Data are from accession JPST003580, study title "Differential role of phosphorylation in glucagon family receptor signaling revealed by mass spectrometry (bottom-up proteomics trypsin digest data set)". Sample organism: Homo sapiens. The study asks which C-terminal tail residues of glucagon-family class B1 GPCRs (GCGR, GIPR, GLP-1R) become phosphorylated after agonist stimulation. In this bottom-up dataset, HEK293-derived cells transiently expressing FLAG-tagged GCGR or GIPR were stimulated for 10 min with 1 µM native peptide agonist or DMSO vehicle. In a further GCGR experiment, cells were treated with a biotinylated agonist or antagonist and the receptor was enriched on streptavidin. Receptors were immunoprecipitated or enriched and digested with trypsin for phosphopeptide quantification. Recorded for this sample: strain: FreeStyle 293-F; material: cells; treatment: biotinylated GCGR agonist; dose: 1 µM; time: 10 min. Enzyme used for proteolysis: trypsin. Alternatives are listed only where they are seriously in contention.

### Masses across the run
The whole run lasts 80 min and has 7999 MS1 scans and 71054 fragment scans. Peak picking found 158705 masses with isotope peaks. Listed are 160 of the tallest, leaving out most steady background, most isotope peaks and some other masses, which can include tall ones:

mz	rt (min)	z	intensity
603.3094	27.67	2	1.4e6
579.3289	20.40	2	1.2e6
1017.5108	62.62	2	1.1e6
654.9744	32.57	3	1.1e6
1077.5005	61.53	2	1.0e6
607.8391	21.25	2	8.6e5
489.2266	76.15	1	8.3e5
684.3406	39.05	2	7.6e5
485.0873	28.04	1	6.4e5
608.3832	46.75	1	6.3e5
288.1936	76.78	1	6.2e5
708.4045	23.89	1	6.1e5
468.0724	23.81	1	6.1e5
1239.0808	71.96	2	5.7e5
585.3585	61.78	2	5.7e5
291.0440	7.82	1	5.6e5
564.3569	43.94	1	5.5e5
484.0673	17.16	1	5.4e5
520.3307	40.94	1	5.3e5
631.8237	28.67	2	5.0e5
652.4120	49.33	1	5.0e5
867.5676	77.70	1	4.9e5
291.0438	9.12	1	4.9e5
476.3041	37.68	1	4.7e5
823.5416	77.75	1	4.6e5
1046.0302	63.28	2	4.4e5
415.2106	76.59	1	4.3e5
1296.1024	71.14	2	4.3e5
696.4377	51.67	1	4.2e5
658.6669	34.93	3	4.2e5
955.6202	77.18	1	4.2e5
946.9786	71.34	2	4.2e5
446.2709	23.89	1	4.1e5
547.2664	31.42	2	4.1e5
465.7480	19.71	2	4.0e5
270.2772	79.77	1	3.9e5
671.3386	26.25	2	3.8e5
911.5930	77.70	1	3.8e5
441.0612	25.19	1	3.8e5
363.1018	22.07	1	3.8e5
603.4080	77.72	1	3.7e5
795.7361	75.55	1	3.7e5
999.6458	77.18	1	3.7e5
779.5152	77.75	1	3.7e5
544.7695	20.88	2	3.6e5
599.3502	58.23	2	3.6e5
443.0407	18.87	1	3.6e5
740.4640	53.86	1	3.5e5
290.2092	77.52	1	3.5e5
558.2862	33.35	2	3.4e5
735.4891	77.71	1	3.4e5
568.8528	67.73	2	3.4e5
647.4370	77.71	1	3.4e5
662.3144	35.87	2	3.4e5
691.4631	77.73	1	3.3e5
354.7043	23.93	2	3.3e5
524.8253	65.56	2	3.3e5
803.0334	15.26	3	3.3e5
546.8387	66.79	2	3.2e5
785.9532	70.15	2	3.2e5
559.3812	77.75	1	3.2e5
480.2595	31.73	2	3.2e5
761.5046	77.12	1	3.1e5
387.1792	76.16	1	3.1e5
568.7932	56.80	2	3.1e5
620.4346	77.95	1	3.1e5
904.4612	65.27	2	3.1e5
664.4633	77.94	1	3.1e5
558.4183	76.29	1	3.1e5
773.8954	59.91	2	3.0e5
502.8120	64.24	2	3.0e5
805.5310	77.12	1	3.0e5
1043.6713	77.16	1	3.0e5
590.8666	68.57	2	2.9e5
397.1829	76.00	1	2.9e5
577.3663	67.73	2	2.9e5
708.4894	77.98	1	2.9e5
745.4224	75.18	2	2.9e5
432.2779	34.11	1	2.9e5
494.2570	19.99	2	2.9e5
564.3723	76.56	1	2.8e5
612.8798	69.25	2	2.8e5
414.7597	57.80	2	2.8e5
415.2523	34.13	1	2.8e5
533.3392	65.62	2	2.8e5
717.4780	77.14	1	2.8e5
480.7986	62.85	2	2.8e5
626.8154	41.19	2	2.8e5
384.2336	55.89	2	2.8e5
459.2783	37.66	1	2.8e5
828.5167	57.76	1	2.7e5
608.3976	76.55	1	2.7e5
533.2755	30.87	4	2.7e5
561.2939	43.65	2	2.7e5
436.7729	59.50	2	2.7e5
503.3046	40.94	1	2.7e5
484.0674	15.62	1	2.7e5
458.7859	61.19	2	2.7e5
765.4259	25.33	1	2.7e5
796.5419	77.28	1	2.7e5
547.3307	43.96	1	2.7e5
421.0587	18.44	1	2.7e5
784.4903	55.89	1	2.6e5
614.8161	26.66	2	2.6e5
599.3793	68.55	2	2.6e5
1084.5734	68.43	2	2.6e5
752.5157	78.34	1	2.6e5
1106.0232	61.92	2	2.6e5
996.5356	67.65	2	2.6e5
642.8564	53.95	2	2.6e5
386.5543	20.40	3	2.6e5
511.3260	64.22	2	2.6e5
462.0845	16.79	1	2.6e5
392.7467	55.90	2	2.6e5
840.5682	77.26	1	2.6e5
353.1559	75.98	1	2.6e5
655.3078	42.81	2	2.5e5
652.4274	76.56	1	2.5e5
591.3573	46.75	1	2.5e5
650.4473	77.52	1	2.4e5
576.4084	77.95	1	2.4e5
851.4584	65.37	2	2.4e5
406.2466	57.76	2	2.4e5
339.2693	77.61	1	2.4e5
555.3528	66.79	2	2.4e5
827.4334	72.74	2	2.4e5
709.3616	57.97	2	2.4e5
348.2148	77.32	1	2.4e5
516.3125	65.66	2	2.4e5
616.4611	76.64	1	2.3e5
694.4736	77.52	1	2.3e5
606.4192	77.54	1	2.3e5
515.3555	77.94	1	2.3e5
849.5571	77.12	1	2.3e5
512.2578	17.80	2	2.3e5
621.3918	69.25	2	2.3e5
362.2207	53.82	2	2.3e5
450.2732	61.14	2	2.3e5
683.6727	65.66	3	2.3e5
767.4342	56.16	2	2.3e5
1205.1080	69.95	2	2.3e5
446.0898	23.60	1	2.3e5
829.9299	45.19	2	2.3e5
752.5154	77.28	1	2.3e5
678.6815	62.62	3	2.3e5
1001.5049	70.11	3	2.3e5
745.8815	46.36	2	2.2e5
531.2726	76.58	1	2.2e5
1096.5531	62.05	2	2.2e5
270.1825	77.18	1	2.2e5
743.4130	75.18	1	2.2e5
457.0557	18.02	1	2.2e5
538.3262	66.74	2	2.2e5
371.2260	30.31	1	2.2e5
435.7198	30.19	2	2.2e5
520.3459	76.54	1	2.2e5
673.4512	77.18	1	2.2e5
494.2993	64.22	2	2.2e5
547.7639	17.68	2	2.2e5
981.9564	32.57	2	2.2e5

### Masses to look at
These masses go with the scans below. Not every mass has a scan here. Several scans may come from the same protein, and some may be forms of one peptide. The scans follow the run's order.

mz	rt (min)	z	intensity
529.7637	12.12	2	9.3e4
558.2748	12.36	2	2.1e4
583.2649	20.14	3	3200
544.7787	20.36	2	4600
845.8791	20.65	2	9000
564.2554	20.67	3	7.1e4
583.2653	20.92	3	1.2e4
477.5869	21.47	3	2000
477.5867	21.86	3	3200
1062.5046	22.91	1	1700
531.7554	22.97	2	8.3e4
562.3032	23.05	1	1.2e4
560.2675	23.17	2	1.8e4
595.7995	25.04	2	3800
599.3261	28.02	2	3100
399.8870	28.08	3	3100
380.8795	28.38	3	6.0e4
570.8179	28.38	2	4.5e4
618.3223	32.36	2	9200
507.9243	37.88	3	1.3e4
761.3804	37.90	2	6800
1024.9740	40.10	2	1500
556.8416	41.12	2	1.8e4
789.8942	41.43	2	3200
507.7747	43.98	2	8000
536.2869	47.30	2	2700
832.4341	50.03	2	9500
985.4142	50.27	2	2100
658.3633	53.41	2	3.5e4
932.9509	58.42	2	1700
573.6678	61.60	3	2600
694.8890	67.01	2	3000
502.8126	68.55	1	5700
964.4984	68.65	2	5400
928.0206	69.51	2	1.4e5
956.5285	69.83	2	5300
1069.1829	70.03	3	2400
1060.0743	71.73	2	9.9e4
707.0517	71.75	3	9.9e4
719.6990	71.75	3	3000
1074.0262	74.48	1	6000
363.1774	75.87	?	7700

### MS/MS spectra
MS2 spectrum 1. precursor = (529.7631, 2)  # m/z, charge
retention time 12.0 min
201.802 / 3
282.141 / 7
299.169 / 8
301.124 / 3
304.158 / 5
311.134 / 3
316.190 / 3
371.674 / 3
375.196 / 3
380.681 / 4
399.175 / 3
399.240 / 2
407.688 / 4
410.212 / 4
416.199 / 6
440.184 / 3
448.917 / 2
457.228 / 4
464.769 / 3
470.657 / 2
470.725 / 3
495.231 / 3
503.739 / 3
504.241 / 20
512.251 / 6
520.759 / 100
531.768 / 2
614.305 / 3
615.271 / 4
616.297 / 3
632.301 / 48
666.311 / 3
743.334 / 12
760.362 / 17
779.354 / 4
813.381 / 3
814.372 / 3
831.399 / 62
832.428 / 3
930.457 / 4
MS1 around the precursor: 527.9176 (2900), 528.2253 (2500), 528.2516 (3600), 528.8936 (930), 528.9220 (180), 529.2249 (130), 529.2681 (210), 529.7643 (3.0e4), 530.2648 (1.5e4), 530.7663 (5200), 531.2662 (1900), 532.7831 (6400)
Ion assignments:
ion	m/z
precursor-H2O++	520.76
y7	831.40
y5	632.30
y4	504.24
y6	760.36
y6-NH3	743.33
b3	299.17
b3-NH3	282.14
y7++	416.20
y2	304.16
y8-NH3++	457.23
y6++	380.68
y8	930.46
y7-NH3++	407.69
y5-NH3	615.27
y3	375.20
b6-H2O	666.31
y7-H2O	813.38
y6-H2O++	371.67
y7-NH3	814.37
Interpretation: QVAQQEAER [0.99]
From: Prohibitin 1 (PHB1, P35232)

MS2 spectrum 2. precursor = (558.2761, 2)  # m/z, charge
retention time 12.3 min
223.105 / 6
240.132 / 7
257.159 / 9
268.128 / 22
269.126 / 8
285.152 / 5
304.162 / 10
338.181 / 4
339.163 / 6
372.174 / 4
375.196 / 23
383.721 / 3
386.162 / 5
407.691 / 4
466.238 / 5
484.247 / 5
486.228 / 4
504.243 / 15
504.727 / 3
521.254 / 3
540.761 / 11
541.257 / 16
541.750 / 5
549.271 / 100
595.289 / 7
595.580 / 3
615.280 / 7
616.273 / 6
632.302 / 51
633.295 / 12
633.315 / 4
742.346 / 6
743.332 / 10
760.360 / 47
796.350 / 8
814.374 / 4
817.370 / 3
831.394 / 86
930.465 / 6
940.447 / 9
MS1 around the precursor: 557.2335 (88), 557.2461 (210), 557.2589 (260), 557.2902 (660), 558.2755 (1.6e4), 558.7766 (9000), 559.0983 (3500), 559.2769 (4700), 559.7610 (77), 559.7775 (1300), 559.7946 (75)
Compared with scan 1, the neutral mass is about 57.03 Da heavier. Shared peaks include that scan's y2, y3, y4, y5, y6, y7 and y8.
Ion assignments:
ion	m/z
precursor-H2O++	549.27
y7	831.39
y5	632.30
y6	760.36
y3	375.20
b2-NH3	268.13
y4	504.24
y2	304.16
y6-NH3	743.33
a2	257.16
y5-NH3	615.28
b5-NH3	595.29
y8	930.47
y6-H2O	742.35
b3-NH3	339.16
b2	285.15
b4-H2O	466.24
b4	484.25
y6-NH3++	372.17
y7-NH3++	407.69
y7-NH3	814.37
y4-H2O	486.23
b3-H2O	338.18
Interpretation: (+57.02)-QVAQQEAER [0.70]
From: Prohibitin 1 (PHB1, P35232), if the peptide is right

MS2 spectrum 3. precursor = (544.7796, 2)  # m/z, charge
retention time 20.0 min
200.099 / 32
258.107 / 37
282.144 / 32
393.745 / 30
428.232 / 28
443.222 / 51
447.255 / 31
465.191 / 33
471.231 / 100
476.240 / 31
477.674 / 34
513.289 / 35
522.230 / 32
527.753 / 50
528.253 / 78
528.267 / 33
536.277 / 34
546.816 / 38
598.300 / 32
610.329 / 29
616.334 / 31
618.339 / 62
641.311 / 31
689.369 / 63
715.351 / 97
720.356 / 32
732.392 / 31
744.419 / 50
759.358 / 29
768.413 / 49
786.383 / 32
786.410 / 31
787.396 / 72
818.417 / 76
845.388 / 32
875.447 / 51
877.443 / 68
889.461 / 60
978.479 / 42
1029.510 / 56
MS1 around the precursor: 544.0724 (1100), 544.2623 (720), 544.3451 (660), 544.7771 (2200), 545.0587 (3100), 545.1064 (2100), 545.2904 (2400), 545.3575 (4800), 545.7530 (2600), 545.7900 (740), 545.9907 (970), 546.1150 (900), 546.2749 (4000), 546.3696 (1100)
Ion assignments:
ion	m/z
b4	471.23
b6	715.35
y7	818.42
y6	689.37
y5	618.34
y8	875.45
int. GEA	258.11
precursor-NH3++	536.28
b7	786.38
Interpretation: (+57.02)-RGEAPFAQR [0.85]
From: Cytochrome c oxidase assembly factor 3 homolog, mitochondrial (COA3, Q9Y2R0)

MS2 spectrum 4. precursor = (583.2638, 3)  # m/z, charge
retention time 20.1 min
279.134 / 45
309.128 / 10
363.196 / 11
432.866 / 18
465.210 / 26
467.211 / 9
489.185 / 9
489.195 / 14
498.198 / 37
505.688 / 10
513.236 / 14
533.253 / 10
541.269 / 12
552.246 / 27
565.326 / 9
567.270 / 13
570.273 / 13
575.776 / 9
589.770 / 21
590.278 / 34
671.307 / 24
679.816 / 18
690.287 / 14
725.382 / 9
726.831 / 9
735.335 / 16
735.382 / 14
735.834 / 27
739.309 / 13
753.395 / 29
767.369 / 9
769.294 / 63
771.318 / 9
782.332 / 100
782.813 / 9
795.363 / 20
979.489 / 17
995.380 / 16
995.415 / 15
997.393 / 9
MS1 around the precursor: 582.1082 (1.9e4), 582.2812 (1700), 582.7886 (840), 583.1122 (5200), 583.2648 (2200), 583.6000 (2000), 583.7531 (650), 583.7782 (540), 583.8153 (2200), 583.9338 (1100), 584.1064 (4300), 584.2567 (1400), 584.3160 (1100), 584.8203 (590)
Ion assignments:
ion	m/z
y14++	782.33
y7	769.29
y9++	498.20
b7	753.40
y5	552.25
y4	465.21
b11-H2O++	589.77
b9	979.49
y9	995.38
y9-H2O++	489.20
b7-H2O	735.38
Interpretation: AISVH(+57.02)STPEGC(+57.02)SSAC(+57.02)K [0.35]
From: Insulin-like growth factor 2 mRNA-binding protein 1 (IGF2BP1, Q9NZI8), if the peptide is right

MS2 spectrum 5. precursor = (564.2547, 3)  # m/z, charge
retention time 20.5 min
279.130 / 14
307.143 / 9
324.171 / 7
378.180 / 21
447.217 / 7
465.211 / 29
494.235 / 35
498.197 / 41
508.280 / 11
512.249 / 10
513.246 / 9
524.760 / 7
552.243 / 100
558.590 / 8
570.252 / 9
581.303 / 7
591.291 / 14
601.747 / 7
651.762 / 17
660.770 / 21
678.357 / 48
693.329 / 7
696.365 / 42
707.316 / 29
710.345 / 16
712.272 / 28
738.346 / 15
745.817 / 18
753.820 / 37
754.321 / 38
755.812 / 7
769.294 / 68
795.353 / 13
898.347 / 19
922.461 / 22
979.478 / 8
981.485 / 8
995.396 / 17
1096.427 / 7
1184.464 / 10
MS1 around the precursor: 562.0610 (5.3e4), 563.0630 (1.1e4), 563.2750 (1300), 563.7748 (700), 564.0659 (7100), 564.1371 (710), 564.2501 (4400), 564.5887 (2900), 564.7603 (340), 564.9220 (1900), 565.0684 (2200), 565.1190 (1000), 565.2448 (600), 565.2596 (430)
Ion assignments:
ion	m/z
y5	552.24
y7	769.29
b7-H2O	678.36
b7	696.37
y9++	498.20
y14++ iso1	754.32
y14++	753.82
y4	465.21
y6	712.27
b9	922.46
y3	378.18
y12++	660.77
y8	898.35
y9	995.40
y12-H2O++	651.76
b5	508.28
y2	307.14
b11++	570.25
b10	979.48
y10	1096.43
Interpretation: AISVHSTPEGC(+57.02)SSAC(+57.02)K [0.99]
From: Insulin-like growth factor 2 mRNA-binding protein 1 (IGF2BP1, Q9NZI8)

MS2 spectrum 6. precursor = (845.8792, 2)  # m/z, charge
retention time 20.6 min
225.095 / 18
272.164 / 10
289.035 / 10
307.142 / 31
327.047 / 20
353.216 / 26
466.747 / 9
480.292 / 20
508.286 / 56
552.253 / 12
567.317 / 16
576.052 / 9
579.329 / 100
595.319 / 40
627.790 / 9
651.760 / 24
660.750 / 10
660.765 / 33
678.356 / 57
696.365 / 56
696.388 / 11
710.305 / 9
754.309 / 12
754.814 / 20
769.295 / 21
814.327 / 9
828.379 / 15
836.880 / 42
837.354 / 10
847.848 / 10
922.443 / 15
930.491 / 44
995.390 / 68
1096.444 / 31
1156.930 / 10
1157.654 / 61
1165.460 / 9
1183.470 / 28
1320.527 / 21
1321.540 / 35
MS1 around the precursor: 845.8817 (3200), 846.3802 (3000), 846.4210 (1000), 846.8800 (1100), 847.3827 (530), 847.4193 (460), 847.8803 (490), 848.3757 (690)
The same neutral mass as scan 5, at another charge and at about the same time. Recurring here: that scan's b5, b7, y2, y7, y9, y10 and y12++.
Ion assignments:
ion	m/z
y9	995.39
b7-H2O	678.36
b5	508.29
b7	696.37
precursor-H2O++	836.88
b6	595.32
y12++	660.77
y10	1096.44
y2	307.14
y11	1183.47
b4-H2O	353.22
y12-H2O++	651.76
y7	769.30
y12	1320.53
a5	480.29
y11-H2O	1165.46
y13++	710.31
Interpretation: AISVHSTPEGC(+57.02)SSAC(+57.02)K [0.99]
From: Insulin-like growth factor 2 mRNA-binding protein 1 (IGF2BP1, Q9NZI8)

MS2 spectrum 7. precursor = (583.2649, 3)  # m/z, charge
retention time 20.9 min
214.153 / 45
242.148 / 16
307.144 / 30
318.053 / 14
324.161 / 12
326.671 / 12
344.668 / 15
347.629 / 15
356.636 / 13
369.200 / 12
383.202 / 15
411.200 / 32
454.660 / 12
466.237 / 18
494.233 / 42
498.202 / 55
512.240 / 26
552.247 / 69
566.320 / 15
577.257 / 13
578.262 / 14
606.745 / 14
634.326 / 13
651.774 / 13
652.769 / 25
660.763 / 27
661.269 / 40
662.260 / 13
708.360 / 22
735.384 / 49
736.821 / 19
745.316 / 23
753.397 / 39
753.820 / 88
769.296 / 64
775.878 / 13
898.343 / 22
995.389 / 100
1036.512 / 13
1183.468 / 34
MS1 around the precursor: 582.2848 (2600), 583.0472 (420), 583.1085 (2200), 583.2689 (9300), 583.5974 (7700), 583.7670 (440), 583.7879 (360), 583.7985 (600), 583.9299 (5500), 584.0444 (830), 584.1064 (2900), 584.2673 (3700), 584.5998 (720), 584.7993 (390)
Compared with scan 6, this peptide measures about 57.03 Da heavier. Recurring here: that scan's y2, y7, y9, y11 and y12++. Shifted by that mass: scan 6's b7 to 753.40.
Ion assignments:
ion	m/z
y9	995.39
y14++	753.82
y5	552.25
y7	769.30
y9++	498.20
b7-H2O	735.38
a2	214.15
y12++ iso1	661.27
b7	753.40
y11	1183.47
int. SVHS	411.20
y2	307.14
y12++	660.76
y14-NH3++	745.32
y8	898.34
b2	242.15
y6-H2O++	347.63
y6++	356.64
b10	1036.51
precursor-H2O+++	577.26
b6-H2O	634.33
y12-H2O++	651.77
b6++	326.67
Interpretation: (+57.02)-AISVHSTPEGC(+57.02)SSAC(+57.02)K [0.55]
From: Insulin-like growth factor 2 mRNA-binding protein 1 (IGF2BP1, Q9NZI8), if the peptide is right

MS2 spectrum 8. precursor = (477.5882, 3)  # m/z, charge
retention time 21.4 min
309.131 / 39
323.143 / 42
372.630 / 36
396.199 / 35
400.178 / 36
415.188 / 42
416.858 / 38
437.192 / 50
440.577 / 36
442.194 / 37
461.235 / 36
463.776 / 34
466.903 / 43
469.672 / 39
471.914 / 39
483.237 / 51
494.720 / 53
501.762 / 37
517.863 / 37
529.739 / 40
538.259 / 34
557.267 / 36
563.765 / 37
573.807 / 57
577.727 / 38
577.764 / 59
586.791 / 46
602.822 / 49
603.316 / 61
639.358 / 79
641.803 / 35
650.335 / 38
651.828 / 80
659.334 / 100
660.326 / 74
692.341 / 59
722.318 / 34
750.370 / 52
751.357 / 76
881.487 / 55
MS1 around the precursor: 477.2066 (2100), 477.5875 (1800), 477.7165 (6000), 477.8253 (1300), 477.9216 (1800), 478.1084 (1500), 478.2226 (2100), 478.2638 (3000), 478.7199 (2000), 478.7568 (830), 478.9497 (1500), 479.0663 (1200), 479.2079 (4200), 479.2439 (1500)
Ion assignments:
ion	m/z
y11++	659.33
y5	639.36
b10-NH3++	577.76
y9++	573.81
y7	881.49
int. NGHQ	437.19
int. GHQ	323.14
precursor-NH3+++	471.91
int. NGH	309.13
y11-H2O++	650.34
Interpretation: LNGHQLENH(+57.02)ALK [0.35]
From: Insulin-like growth factor 2 mRNA-binding protein 1 (IGF2BP1, Q9NZI8), if the peptide is right

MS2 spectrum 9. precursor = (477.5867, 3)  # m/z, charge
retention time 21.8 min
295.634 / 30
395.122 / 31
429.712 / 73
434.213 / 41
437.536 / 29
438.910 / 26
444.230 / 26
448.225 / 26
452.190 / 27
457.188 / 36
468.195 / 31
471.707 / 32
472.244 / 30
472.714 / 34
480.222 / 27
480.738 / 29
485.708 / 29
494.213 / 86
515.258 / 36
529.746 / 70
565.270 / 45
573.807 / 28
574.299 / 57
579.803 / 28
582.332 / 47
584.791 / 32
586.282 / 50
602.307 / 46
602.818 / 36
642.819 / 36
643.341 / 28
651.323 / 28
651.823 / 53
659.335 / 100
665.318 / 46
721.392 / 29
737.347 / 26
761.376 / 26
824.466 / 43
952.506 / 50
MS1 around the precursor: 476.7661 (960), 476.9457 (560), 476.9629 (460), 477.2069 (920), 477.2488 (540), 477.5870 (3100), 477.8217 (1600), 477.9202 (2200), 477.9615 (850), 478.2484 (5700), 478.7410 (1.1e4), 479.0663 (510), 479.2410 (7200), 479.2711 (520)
Ion assignments:
ion	m/z
y11++	659.34
b10++	586.28
y8	952.51
y5	582.33
y10++	602.31
int. H(+57.02)QLE	565.27
y7	824.47
b11++	642.82
b5-NH3++	295.63
y9++	573.81
int. ENHA	452.19
Interpretation: LNGH(+57.02)QLENHALK [0.85]
From: Insulin-like growth factor 2 mRNA-binding protein 1 (IGF2BP1, Q9NZI8)

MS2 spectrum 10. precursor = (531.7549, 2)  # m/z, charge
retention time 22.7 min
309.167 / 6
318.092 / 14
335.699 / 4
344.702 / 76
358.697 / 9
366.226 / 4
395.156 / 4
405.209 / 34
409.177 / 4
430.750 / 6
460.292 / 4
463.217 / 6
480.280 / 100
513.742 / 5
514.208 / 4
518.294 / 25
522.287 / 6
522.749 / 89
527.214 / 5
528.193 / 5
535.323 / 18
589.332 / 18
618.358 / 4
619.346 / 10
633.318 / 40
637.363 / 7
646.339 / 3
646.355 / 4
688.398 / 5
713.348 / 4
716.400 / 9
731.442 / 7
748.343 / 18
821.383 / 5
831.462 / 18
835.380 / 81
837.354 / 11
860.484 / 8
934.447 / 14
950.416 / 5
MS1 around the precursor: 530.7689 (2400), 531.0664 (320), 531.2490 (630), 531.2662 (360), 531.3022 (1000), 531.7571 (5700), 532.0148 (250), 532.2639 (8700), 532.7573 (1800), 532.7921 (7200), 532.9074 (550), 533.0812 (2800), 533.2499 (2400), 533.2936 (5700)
Ion assignments:
ion	m/z
precursor-H2O++	522.75
y7	835.38
y5	633.32
y3	405.21
y4	518.29
y6	748.34
y8	934.45
int. SDD	318.09
b5-NH3	528.19
b5-H2O	527.21
Interpretation: QVSDDLTER [0.99]
From: Prohibitin 1 (PHB1, P35232)

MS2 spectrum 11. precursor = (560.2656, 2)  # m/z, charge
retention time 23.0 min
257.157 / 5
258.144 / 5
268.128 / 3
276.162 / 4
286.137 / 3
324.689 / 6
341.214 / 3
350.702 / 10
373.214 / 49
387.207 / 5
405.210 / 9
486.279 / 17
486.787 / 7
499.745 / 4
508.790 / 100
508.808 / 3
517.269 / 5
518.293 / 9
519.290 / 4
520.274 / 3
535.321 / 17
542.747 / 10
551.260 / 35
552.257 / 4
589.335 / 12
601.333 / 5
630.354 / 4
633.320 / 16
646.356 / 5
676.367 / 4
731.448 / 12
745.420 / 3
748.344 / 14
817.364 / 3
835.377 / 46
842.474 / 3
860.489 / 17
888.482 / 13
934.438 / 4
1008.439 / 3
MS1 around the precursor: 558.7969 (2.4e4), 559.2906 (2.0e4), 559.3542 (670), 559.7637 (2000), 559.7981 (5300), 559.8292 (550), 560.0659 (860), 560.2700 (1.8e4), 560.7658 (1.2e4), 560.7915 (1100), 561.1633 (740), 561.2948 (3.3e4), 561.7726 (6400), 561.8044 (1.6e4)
Against scan 10, this peptide measures about 57.02 Da heavier. Recurring here: scan 10's y3, y4, y5, y6, y7 and y8.
Ion assignments:
ion	m/z
y7	835.38
precursor-H2O++	551.26
y5	633.32
y6	748.34
y4	518.29
y3	405.21
a2	257.16
y8	934.44
b2-NH3	268.13
y7-H2O	817.36
Interpretation: (+57.02)-QVSDDLTER [0.80]
From: Prohibitin 1 (PHB1, P35232), if the peptide is right

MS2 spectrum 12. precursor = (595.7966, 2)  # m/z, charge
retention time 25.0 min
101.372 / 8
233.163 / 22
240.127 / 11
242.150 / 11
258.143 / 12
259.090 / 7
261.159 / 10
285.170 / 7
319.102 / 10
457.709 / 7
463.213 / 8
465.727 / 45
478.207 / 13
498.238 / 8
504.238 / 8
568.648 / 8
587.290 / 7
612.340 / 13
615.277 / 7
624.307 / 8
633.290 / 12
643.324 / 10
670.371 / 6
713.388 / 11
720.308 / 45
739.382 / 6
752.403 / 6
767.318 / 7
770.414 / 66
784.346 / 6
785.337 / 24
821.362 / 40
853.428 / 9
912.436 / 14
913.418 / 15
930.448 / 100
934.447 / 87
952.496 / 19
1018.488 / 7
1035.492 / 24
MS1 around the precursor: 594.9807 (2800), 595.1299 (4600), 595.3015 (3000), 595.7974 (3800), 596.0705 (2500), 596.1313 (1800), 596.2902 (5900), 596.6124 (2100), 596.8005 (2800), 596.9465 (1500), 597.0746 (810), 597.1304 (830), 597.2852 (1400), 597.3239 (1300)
Ion assignments:
ion	m/z
y8	930.45
y7	770.41
y8++	465.73
a2	233.16
y8-NH3	913.42
y8-H2O	912.44
b4	478.21
y5	612.34
y6	713.39
b2	261.16
precursor-NH3++	587.29
y7-H2O	752.40
Interpretation: FIC(+57.02)GTQSIHK [0.90]
From: 2-amino-3-ketobutyrate coenzyme A ligase, mitochondrial (GCAT, O75600)

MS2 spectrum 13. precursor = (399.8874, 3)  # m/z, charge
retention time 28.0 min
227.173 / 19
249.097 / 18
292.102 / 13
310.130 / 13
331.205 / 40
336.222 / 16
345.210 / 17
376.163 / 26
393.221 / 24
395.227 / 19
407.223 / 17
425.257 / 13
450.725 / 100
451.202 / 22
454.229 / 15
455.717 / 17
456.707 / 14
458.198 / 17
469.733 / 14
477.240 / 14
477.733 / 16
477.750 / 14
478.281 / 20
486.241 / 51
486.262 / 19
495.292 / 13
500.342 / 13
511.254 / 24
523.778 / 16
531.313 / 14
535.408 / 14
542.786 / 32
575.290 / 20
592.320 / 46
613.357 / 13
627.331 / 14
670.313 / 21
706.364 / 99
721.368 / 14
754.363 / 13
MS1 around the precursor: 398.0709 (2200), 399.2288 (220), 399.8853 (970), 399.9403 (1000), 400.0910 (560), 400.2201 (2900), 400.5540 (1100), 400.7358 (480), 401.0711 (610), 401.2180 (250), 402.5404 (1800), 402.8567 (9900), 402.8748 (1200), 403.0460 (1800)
Ion assignments:
ion	m/z
y7++	450.73
y6	706.36
y8++	486.24
y5	592.32
y3	331.21
y9++	542.79
int. NNF	376.16
y4	478.28
y5-NH3	575.29
b2	227.17
y8-NH3++	477.73
Interpretation: ILAH(+57.02)NNFVGR [0.90]
From: Insulin-like growth factor 2 mRNA-binding protein 1 (IGF2BP1, Q9NZI8) (or a close relative)

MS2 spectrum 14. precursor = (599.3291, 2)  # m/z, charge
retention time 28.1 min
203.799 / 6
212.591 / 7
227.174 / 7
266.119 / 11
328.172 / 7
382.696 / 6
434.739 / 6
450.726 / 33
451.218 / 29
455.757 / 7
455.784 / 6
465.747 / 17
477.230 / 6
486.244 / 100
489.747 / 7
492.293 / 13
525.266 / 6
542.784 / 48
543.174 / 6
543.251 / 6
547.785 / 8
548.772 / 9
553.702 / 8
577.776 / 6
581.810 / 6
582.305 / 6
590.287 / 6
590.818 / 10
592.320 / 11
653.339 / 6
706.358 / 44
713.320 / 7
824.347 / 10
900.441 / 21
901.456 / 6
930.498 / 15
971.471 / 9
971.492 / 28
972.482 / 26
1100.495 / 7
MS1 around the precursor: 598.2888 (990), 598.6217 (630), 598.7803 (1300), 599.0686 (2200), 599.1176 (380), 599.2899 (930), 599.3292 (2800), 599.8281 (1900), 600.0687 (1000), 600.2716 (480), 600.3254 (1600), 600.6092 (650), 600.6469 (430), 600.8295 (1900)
The same neutral mass as scan 13, in a different charge state and at about the same time. The peaks in common include scan 13's b2, y5, y6, y7++, y8++ and y9++.
Ion assignments:
ion	m/z
y8++	486.24
y9++	542.78
y6	706.36
y7++	450.73
y7	900.44
b4	492.29
y5	592.32
precursor-NH3++	590.82
y8	971.47
b2	227.17
Interpretation: ILAH(+57.02)NNFVGR [0.90]
From: Insulin-like growth factor 2 mRNA-binding protein 1 (IGF2BP1, Q9NZI8) (or a close relative)

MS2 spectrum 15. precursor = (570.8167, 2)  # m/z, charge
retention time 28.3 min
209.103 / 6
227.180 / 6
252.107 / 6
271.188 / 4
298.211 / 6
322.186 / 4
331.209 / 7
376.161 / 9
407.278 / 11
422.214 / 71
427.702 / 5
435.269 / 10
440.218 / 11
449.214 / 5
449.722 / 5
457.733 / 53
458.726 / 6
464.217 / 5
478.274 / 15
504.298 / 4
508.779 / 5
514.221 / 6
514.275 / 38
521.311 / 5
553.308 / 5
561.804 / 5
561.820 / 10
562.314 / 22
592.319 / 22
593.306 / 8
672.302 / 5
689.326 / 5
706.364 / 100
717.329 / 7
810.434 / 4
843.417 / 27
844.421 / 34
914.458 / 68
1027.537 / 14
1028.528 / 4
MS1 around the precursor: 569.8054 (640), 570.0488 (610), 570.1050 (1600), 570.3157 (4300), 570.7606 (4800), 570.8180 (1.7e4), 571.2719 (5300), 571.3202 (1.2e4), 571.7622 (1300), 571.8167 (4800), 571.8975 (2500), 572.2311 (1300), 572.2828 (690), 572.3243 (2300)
Against scan 13, the neutral mass is about 57.02 Da lighter. The peaks in common include scan 13's y3, y4, y5 and y6. Moved by the same mass, divided by the ion's charge: scan 13's y7++ to 422.21, y8++ to 457.73, y9++ to 514.28.
Ion assignments:
ion	m/z
y6	706.36
y7++	422.21
y8	914.46
y8++	457.73
y9++	514.28
y7	843.42
y5	592.32
precursor-NH3++	562.31
y4	478.27
y9	1027.54
a4	407.28
b4	435.27
int. NNF	376.16
y3	331.21
b3	298.21
int. HN	252.11
int. AH	209.10
y8-NH3++	449.21
precursor-H2O++	561.80
y6-NH3	689.33
int. LAH	322.19
b7	810.43
Interpretation: ILAHNNFVGR [0.99]
From: Insulin-like growth factor 2 mRNA-binding protein 1 (IGF2BP1, Q9NZI8) (or a close relative)

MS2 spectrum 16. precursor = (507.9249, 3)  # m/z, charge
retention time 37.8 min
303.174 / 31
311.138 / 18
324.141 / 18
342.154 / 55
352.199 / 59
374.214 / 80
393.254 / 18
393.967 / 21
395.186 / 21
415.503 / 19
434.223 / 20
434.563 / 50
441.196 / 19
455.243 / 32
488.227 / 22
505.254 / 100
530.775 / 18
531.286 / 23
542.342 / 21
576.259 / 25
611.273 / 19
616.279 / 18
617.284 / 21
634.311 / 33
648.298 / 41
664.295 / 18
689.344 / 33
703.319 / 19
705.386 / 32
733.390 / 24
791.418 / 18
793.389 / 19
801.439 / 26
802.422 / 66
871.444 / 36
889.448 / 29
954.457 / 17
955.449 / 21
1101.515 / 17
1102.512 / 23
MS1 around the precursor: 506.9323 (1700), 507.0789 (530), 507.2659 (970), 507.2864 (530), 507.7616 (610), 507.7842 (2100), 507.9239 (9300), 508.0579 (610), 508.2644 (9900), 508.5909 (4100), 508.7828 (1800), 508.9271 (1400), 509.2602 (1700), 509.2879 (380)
Ion assignments:
ion	m/z
y4	505.25
y3	374.21
b7	802.42
int. GHF	342.15
y11++	648.30
b8-H2O	871.44
y2	303.17
b8	889.45
y9 iso1	1102.51
y4-NH3	488.23
y6-NH3	703.32
y10-NH3++	611.27
int. FY	311.14
y5-NH3	616.28
y8	954.46
y9	1101.52
Interpretation: IIGHFYASQMAQR [0.99]
From: Insulin-like growth factor 2 mRNA-binding protein 1 (IGF2BP1, Q9NZI8)

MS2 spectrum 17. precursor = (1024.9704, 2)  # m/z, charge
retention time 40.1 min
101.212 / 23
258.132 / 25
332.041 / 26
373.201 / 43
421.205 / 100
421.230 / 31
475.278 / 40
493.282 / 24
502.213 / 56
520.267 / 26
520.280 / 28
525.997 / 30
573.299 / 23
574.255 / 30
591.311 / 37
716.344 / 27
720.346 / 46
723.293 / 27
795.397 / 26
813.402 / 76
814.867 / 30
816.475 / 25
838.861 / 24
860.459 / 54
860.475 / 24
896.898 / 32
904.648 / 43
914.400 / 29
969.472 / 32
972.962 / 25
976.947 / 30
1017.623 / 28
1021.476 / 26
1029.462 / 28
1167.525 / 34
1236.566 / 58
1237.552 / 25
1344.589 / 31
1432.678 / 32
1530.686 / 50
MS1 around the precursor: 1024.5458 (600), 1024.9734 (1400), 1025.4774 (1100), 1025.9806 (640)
Ion assignments:
ion	m/z
b3	421.21
y7	813.40
b10	1236.57
int. EDEK	502.21
b6	720.35
y3	373.20
b5	591.31
b12	1432.68
y14++	814.87
b4	520.28
y9	1029.46
y6	716.34
y7-H2O	795.40
b14++	838.86
b5-H2O	573.30
Interpretation: (+57.02)-SLYVAEYHSEPVEDEKP [0.75]
From: Probable ATP-dependent RNA helicase DDX6 (DDX6, P26196), if the peptide is right

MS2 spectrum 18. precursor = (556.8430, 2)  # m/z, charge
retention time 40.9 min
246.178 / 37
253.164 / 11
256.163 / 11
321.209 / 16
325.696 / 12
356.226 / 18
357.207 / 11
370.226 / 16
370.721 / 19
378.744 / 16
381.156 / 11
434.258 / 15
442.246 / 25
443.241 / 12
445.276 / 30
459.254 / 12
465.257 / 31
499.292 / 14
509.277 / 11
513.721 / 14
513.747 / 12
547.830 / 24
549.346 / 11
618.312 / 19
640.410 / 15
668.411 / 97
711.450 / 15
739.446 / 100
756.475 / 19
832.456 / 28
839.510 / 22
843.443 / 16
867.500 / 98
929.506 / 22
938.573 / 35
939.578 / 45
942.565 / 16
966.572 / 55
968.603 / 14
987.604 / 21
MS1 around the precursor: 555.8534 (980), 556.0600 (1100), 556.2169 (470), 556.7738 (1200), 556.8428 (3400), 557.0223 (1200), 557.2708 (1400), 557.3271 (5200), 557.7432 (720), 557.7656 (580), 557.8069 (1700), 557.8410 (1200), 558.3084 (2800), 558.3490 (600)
Ion assignments:
ion	m/z
b6	739.45
b7	867.50
b5	668.41
b8	966.57
y2	246.18
a8	938.57
y4	445.28
b3	442.25
precursor-H2O++	547.83
a7	839.51
y3-H2O	356.23
y8	942.57
b6++	370.23
b7++	434.26
a6	711.45
a5	640.41
b5-H2O++	325.70
y3-NH3	357.21
Interpretation: (+57.02)-IRDILAQVK [0.40]; IRD(+57.02)ILAQVK [0.35]
From: Insulin-like growth factor 2 mRNA-binding protein 1 (IGF2BP1, Q9NZI8) (or a close relative), if the peptide is right

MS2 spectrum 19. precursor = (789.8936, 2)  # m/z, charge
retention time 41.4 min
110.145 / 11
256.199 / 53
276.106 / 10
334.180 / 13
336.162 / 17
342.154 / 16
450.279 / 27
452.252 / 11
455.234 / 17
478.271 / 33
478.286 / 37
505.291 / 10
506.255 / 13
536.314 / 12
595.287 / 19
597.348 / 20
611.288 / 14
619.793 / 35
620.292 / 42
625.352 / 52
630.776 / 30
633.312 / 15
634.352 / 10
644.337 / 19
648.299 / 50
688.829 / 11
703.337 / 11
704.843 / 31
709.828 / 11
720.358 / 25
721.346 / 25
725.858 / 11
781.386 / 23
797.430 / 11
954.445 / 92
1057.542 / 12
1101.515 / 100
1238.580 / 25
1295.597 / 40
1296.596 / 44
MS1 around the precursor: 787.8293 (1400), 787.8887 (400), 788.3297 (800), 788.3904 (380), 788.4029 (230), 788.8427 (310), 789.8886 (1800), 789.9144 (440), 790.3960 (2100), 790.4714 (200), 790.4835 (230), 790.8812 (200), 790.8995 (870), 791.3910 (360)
Against scan 16, this peptide measures about 57.02 Da heavier. The peaks in common include scan 16's y8, y9 and y11++.
Ion assignments:
ion	m/z
y9	1101.52
y8	954.45
a2	256.20
b5	625.35
y11++	648.30
y11 iso1	1296.60
y10++ iso1	620.29
y11	1295.60
y10++	619.79
b4	478.27
y12++	704.84
y10	1238.58
y6	720.36
precursor-NH3++	781.39
a5	597.35
int. GHF	342.15
y5	633.31
y10-NH3++	611.29
Interpretation: (+57.02)-IIGHFYASQMAQR [0.85]
From: Insulin-like growth factor 2 mRNA-binding protein 1 (IGF2BP1, Q9NZI8)

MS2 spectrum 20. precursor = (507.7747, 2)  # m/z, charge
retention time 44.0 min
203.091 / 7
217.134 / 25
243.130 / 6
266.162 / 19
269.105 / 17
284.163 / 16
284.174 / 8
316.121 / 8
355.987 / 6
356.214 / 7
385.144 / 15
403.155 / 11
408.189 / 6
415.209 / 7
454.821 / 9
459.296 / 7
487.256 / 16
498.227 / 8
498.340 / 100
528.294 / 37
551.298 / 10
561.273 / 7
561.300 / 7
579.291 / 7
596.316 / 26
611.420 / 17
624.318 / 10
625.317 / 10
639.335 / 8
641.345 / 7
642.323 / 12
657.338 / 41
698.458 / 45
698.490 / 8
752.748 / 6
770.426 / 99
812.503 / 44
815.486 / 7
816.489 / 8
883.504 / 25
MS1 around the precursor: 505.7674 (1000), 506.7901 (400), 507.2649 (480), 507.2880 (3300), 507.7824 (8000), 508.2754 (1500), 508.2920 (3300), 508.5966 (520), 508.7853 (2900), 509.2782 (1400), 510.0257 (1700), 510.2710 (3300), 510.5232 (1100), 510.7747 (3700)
Ion assignments:
ion	m/z
y6	770.43
y5	657.34
y4	528.29
y7	883.50
a2	217.13
y2-H2O	266.16
b4	487.26
y5-H2O	639.34
y2	284.17
int. ILE	356.21
y3	415.21
Interpretation: MILEIMHK [0.99]
From: Insulin-like growth factor 2 mRNA-binding protein 1 (IGF2BP1, Q9NZI8)

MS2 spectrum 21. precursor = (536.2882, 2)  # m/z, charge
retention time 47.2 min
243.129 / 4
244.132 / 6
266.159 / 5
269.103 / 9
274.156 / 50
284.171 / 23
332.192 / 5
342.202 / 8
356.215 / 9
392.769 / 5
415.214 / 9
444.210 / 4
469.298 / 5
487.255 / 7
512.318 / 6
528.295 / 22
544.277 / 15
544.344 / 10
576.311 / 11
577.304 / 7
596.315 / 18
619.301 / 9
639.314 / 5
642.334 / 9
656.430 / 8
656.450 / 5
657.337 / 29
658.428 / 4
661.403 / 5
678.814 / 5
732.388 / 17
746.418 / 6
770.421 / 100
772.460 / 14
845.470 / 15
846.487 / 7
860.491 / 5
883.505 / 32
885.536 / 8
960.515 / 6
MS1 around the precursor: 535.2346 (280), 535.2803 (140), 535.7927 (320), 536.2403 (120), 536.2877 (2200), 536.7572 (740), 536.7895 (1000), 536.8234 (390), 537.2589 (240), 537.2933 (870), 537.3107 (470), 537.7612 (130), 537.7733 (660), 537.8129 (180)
Compared with scan 20, the neutral mass is about 57.03 Da heavier. The peaks in common include that scan's y2, y3, y4, y5, y6 and y7. Shifted by that mass: scan 20's b4 to 544.28.
Ion assignments:
ion	m/z
y6	770.42
a2	274.16
y7	883.51
y5	657.34
y2	284.17
y4	528.30
b4	544.28
int. ILE	356.22
y3	415.21
int. LEIM	487.26
y2-H2O	266.16
int. ILEI	469.30
Interpretation: (+57.02)-MILEIMHK [0.85]
From: Insulin-like growth factor 2 mRNA-binding protein 1 (IGF2BP1, Q9NZI8)

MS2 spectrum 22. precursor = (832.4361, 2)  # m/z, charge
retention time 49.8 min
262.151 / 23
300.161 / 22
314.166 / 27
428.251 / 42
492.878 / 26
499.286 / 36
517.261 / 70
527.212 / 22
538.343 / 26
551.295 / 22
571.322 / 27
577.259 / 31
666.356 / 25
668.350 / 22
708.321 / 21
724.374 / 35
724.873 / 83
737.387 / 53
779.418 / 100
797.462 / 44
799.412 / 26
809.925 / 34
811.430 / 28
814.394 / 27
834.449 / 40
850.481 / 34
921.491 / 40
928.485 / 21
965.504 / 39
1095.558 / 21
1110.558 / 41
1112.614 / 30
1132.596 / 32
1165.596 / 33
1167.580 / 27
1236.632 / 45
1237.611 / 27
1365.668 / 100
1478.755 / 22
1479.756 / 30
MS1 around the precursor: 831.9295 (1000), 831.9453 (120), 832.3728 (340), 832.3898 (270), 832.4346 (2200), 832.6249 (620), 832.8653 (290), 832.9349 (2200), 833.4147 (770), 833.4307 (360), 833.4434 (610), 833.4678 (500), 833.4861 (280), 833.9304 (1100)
Ion assignments:
ion	m/z
y12	1365.67
y6	737.39
y11	1236.63
b3	428.25
y8	965.50
b4	499.29
y7	850.48
y10	1165.60
y13 iso1	1479.76
b7	814.39
y5	666.36
y2	262.15
y13	1478.76
Interpretation: (+57.02)-KLEAAEDIAYQLSR [0.85]
From: Prohibitin 1 (PHB1, P35232)

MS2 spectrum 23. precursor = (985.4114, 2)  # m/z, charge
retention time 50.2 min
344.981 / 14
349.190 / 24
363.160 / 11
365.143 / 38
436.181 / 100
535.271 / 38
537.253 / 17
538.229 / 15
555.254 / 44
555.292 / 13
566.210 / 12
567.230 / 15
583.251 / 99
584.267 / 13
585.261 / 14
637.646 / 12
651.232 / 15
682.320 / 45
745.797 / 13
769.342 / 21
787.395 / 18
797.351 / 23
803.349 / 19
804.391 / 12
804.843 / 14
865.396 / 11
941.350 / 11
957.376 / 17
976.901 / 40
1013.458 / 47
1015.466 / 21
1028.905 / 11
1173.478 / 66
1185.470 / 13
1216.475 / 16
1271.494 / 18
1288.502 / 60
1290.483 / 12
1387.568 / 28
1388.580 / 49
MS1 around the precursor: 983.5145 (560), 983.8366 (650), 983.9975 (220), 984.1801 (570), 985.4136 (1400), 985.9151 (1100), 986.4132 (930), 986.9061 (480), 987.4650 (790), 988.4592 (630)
Ion assignments:
ion	m/z
b4	436.18
b5	583.25
y9	1173.48
y10	1288.50
y8	1013.46
b6	682.32
a5	555.25
precursor-NH3++	976.90
y4	535.27
b3	365.14
y11	1387.57
y3	349.19
b7	797.35
y13++	803.35
y10-NH3	1271.49
b8	957.38
Interpretation: (+57.02)-SGYAFVDC(+57.02)PDEHWAMK [0.70]
From: Insulin-like growth factor 2 mRNA-binding protein 1 (IGF2BP1, Q9NZI8), if the peptide is right

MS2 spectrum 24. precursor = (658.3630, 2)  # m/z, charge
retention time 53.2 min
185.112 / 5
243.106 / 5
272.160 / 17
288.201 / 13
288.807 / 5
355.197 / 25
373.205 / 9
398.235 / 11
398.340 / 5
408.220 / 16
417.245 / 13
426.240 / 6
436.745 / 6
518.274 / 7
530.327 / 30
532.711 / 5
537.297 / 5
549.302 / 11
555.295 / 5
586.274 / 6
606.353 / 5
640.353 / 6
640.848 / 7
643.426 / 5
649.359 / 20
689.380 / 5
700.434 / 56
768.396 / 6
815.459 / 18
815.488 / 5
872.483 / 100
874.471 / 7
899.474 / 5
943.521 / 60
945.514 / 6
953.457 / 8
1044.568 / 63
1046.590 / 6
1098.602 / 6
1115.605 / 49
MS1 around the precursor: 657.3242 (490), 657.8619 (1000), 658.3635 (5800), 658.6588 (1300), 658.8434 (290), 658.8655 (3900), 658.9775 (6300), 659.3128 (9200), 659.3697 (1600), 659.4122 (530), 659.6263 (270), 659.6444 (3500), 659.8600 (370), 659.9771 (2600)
Ion assignments:
ion	m/z
y8	872.48
y10	1044.57
y9	943.52
y6	700.43
y11	1115.61
y4	530.33
b4-H2O	355.20
precursor-H2O++	649.36
y7	815.46
b3	272.16
y2	288.20
y3	417.25
y11-H2O++	549.30
b4	373.21
y8++	436.75
b9-H2O	768.40
b10	899.47
Interpretation: SLATAGDGLIELR [0.99]
From: Prohibitin 1 (PHB1, P35232)

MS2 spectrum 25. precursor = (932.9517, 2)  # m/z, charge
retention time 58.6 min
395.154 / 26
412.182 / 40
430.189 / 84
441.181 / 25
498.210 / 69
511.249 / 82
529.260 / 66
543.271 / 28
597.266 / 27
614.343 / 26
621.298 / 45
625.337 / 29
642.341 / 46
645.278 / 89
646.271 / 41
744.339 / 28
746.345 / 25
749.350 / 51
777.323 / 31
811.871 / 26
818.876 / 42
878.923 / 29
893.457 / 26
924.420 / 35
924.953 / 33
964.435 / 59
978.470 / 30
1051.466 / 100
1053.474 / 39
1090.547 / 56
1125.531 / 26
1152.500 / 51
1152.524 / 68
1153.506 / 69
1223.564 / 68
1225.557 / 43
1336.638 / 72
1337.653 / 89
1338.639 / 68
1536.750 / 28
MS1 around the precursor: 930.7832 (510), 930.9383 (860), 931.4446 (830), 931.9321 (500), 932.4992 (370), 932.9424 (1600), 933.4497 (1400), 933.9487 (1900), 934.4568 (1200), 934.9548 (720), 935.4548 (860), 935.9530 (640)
Ion assignments:
ion	m/z
y8	1051.47
y4	645.28
b4	430.19
b5-H2O	511.25
y11	1336.64
y3	498.21
y9	1152.52
y10	1223.56
b5	529.26
y7	964.44
b6	642.34
b4-H2O	412.18
precursor-NH3++	924.42
y5	744.34
y13	1536.75
Interpretation: VNDTVLATSGYVFC(+57.02)YR [0.99]
From: Peroxisome assembly protein 12 (PEX12, O00623)

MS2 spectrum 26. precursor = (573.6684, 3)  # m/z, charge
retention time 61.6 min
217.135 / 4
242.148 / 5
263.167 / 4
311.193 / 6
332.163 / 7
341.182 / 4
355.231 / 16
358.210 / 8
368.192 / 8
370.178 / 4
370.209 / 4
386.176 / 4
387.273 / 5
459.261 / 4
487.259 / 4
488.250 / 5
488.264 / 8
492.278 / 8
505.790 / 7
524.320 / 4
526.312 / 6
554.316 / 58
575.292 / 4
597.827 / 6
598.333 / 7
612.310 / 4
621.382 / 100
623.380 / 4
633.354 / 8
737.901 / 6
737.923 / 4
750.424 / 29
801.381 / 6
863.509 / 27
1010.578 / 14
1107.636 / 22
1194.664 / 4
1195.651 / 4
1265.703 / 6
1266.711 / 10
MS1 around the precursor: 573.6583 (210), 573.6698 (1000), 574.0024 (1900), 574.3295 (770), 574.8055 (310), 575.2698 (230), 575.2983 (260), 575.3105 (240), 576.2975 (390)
Ion assignments:
ion	m/z
y5	621.38
y9++	554.32
y6	750.42
y7	863.51
y9	1107.64
b3	355.23
y8	1010.58
y11++	633.35
int. PFL	358.21
y8++	505.79
y10++ iso1	598.33
y10++	597.83
y5++	311.19
y13-H2O++	737.90
y11	1265.70
y3	387.27
int. LQ	242.15
y4	524.32
b11	1195.65
y10	1194.66
Interpretation: LLQVASPFLEPHLVR [0.99]
From: Nuclear pore complex protein Nup155 (NUP155, O75694)

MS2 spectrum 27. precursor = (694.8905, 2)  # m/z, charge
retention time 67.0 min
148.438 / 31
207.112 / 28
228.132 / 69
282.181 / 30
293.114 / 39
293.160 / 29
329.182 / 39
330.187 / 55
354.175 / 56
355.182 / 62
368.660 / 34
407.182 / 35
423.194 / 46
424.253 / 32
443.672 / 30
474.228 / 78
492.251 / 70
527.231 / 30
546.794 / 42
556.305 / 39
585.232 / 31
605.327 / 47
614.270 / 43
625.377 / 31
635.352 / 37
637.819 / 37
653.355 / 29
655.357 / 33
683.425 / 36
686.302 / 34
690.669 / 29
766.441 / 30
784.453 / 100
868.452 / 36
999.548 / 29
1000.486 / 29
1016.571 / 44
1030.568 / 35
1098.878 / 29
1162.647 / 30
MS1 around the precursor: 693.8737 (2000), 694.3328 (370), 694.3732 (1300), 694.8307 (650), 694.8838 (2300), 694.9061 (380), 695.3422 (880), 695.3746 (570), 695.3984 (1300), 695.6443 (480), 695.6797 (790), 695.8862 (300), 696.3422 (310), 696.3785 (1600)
Ion assignments:
ion	m/z
y8	784.45
b4-H2O	474.23
b4	492.25
b2	228.13
int. PAGQ	354.18
b5	605.33
b3	329.18
y8-H2O	766.44
int. LPA	282.18
Interpretation: NITYLPAGQSVLL [0.75]
From: Prohibitin 1 (PHB1, P35232), if the peptide is right

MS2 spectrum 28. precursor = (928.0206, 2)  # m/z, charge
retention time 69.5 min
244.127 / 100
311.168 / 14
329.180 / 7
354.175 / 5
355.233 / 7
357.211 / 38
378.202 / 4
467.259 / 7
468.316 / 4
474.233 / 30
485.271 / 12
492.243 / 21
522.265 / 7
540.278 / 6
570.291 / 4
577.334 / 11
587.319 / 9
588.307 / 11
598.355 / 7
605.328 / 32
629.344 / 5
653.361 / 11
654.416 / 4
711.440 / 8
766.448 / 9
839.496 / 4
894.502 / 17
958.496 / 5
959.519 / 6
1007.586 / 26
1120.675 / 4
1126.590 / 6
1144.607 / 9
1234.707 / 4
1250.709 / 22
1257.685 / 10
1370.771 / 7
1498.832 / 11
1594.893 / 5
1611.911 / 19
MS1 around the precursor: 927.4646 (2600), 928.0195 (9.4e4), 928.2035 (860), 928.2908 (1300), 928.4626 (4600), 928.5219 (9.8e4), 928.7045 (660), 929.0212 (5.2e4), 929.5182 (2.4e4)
Ion assignments:
ion	m/z
y2	244.13
y3	357.21
b5	605.33
b4-H2O	474.23
y9-H2O	1007.59
y12	1250.71
b4	492.24
b15	1611.91
b3-H2O	311.17
y4	485.27
a5	577.33
b5-NH3	588.31
b14	1498.83
b12	1257.69
b11	1144.61
b5-H2O	587.32
y6	711.44
y5	598.36
int. LLQ	355.23
y4-H2O	467.26
b13	1370.77
b3	329.18
int. PAGQSV	540.28
b11-H2O	1126.59
b9	958.50
b15-NH3	1594.89
int. PAGQ	354.18
int. LLQL	468.32
int. ITY	378.20
Interpretation: NITYLPAGQSVLLQLPQ [0.99]
From: Prohibitin 1 (PHB1, P35232)

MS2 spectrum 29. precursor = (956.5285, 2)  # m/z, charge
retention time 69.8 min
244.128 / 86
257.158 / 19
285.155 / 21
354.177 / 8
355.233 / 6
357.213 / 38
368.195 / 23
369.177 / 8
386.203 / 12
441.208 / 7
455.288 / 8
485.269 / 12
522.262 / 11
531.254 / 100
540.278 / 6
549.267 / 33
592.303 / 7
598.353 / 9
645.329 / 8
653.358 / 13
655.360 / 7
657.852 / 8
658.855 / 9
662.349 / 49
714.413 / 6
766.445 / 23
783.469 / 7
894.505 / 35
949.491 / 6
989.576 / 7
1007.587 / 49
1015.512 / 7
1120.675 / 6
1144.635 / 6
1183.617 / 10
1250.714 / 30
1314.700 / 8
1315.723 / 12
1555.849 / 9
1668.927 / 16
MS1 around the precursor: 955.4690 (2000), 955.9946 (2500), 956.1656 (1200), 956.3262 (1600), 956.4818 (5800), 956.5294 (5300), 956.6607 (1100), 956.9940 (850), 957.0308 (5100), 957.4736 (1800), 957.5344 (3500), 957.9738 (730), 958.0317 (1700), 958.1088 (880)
Against scan 28, the neutral mass is about 57.02 Da heavier. Shared peaks include that scan's y2, y3, y4, y5 and y12. Moved by the same mass: that scan's b3 to 386.20, b4 to 549.27, b5 to 662.35, b9 to 1015.51, b12 to 1314.70.
Ion assignments:
ion	m/z
b4-H2O	531.25
y2	244.13
b5	662.35
y9-H2O	1007.59
y3	357.21
b4	549.27
y12	1250.71
b3-H2O	368.20
b2	285.16
a2	257.16
b15	1668.93
b3	386.20
y4	485.27
b11-H2O	1183.62
b14	1555.85
y5	598.35
b3-NH3	369.18
b5-NH3	645.33
b12	1314.70
int. PAGQ	354.18
int. PAGQS	441.21
b9	1015.51
int. LLQ	355.23
int. PAGQSV	540.28
Interpretation: (+57.02)-NITYLPAGQSVLLQLPQ [0.70]
From: Prohibitin 1 (PHB1, P35232), if the peptide is right

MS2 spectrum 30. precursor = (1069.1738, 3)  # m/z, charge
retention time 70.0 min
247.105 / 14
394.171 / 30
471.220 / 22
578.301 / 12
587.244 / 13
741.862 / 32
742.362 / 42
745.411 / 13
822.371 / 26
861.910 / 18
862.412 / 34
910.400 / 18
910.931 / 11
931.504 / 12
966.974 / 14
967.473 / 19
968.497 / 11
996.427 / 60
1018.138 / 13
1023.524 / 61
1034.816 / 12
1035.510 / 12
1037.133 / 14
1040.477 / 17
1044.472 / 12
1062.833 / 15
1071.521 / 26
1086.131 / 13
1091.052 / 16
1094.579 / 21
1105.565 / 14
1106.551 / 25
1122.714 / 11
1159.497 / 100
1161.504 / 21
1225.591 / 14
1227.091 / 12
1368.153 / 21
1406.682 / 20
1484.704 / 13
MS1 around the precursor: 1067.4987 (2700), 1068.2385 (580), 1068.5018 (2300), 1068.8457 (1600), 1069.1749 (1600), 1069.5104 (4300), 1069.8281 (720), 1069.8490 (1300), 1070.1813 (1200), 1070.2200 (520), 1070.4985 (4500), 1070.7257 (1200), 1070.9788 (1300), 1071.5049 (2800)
Ion assignments:
ion	m/z
y10	1159.50
y9	996.43
y13++ iso1	742.36
b16++	862.41
y13++	741.86
y3	394.17
b5	471.22
y24++	1368.15
b26++	1406.68
b18++	967.47
b20++	1105.57
y21++	1225.59
y5	578.30
b17++	910.93
Interpretation: DNAAVDGISLHLQ(+0.98)DIC(+57.02)PLLYSTDDAIC(+57.02)SK [0.65]
From: Nuclear pore complex protein Nup155 (NUP155, O75694), if the peptide is right

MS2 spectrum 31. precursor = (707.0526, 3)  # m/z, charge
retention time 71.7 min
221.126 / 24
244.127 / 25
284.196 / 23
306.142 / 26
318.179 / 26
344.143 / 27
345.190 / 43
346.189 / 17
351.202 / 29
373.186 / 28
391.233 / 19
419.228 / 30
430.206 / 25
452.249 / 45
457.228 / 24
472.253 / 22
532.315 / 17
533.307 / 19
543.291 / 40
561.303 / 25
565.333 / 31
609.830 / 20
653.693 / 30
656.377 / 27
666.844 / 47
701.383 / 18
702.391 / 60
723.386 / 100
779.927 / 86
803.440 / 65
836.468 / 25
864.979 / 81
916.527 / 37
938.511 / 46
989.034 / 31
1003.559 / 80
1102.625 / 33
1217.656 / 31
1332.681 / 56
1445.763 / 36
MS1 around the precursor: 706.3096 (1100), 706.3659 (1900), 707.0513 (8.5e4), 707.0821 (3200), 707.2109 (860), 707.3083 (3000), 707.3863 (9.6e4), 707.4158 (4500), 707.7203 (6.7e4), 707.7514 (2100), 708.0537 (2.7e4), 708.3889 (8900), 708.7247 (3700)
Ion assignments:
ion	m/z
y13++	723.39
y14++	779.93
y16++	864.98
y9	1003.56
y7	803.44
y6	702.39
y12	1332.68
y12++	666.84
y17++	938.51
y4	452.25
b6-H2O	543.29
y8	916.53
y13	1445.76
y10	1102.63
y5	565.33
y11	1217.66
y18++	989.03
int. TFGL	419.23
y3	351.20
b4-H2O	373.19
b7-H2O	656.38
int. LDD	344.14
int. TFG	306.14
int. FGL	318.18
b3	244.13
b6	561.30
y15++	836.47
b5-H2O	430.21
int. ILDD	457.23
int. GLI	284.20
a6	533.31
precursor-NH3+++	701.38
Interpretation: AATFGLILDDVSLTHLTFGK [0.99]
From: Prohibitin 1 (PHB1, P35232)

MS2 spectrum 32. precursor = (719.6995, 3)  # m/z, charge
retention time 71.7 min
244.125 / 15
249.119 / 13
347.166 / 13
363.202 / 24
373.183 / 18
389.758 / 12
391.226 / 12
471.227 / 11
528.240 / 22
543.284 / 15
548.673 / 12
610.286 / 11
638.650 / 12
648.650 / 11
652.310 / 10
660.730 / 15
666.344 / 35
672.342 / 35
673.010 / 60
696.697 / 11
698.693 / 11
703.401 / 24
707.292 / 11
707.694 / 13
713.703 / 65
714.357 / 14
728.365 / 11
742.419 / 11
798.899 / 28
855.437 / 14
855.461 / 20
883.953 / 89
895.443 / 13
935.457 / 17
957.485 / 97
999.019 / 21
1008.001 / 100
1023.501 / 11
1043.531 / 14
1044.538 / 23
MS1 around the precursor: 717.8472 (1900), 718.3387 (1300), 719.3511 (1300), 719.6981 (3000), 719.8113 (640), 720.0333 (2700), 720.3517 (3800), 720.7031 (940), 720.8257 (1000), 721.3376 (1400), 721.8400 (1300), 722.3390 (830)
Ion assignments:
ion	m/z
y18++	1008.00
y17++	957.49
y16++	883.95
precursor-H2O+++	713.70
y18+++	672.34
y14++	798.90
y18-H2O++	999.02
b4-H2O	373.18
b6-H2O	543.28
b3	244.13
y15++	855.44
y19++	1043.53
Interpretation: AATFGLILDDVSLTHLTFGK with a calcium ion in place of two protons (+37.947 Da); the site is not settled [0.40]
From: Prohibitin 1 (PHB1, P35232), if the peptide is right

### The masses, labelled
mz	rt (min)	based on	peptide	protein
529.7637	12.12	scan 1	QVAQQEAER	PHB1
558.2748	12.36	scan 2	(+57.02)-QVAQQEAER (uncertain)	PHB1, if the peptide is right
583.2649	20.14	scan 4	AISVH(+57.02)STPEGC(+57.02)SSAC(+57.02)K (only a guess)	IGF2BP1, if the peptide is right
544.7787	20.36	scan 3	(+57.02)-RGEAPFAQR	COA3
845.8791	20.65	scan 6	AISVHSTPEGC(+57.02)SSAC(+57.02)K	IGF2BP1
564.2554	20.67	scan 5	AISVHSTPEGC(+57.02)SSAC(+57.02)K	IGF2BP1
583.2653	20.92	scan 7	(+57.02)-AISVHSTPEGC(+57.02)SSAC(+57.02)K (uncertain)	IGF2BP1, if the peptide is right
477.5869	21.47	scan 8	LNGHQLENH(+57.02)ALK (only a guess)	IGF2BP1, if the peptide is right
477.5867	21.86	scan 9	LNGH(+57.02)QLENHALK	IGF2BP1
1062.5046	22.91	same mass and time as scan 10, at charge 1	QVSDDLTER	PHB1
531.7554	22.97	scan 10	QVSDDLTER	PHB1
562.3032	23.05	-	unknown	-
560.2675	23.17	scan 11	(+57.02)-QVSDDLTER (uncertain)	PHB1, if the peptide is right
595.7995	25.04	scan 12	FIC(+57.02)GTQSIHK	GCAT
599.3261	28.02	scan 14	ILAH(+57.02)NNFVGR	IGF2BP1 (or a close relative)
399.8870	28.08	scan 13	ILAH(+57.02)NNFVGR	IGF2BP1 (or a close relative)
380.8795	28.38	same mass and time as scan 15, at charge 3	ILAHNNFVGR	IGF2BP1 (or a close relative)
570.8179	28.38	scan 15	ILAHNNFVGR	IGF2BP1 (or a close relative)
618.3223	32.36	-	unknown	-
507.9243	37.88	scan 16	IIGHFYASQMAQR	IGF2BP1
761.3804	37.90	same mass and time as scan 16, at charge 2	IIGHFYASQMAQR	IGF2BP1
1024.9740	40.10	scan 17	(+57.02)-SLYVAEYHSEPVEDEKP (uncertain)	DDX6, if the peptide is right
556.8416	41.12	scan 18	(+57.02)-IRDILAQVK (only a guess)	IGF2BP1 (or a close relative), if the peptide is right
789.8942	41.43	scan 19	(+57.02)-IIGHFYASQMAQR	IGF2BP1
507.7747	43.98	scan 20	MILEIMHK	IGF2BP1
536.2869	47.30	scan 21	(+57.02)-MILEIMHK	IGF2BP1
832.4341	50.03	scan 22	(+57.02)-KLEAAEDIAYQLSR	PHB1
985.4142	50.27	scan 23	(+57.02)-SGYAFVDC(+57.02)PDEHWAMK (uncertain)	IGF2BP1, if the peptide is right
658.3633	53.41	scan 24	SLATAGDGLIELR	PHB1
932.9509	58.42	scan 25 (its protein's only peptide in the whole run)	VNDTVLATSGYVFC(+57.02)YR	PEX12 (rests on one peptide)
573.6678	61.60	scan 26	LLQVASPFLEPHLVR	NUP155
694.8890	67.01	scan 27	NITYLPAGQSVLL (uncertain)	PHB1, if the peptide is right
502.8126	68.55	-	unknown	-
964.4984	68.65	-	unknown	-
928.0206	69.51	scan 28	NITYLPAGQSVLLQLPQ	PHB1
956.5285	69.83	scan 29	(+57.02)-NITYLPAGQSVLLQLPQ (uncertain)	PHB1, if the peptide is right
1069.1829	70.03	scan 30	DNAAVDGISLHLQ(+0.98)DIC(+57.02)PLLYSTDDAIC(+57.02)SK (uncertain)	NUP155, if the peptide is right
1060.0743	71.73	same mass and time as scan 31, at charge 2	AATFGLILDDVSLTHLTFGK	PHB1
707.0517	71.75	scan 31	AATFGLILDDVSLTHLTFGK	PHB1
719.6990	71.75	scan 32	AATFGLILDDVSLTHLTFGK and a calcium ion in place of two protons (+37.947 Da), position not fixed by the fragments (only a guess)	PHB1, if the peptide is right
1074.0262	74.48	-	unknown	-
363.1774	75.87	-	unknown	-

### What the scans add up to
- Scans 1, 10, 22, 24, 28 and 31: 6 peptides of Prohibitin 1 (PHB1, P35232). These scans cover residues 149-177, 187-195, 227-253 and 256-272 of its 272 residues. Scans 2, 11, 27, 29 and 32 may belong here too.
- Scans 5, 6, 9, 13, 14, 15, 16, 19, 20 and 21: 5 peptides of Insulin-like growth factor 2 mRNA-binding protein 1 (IGF2BP1, Q9NZI8). These scans cover residues 139-150, 243-266, 281-290 and 539-551 of its 577 residues. 1 of the peptides could also come from a close relative. Scans 4, 7, 8, 18 and 23 may belong here too.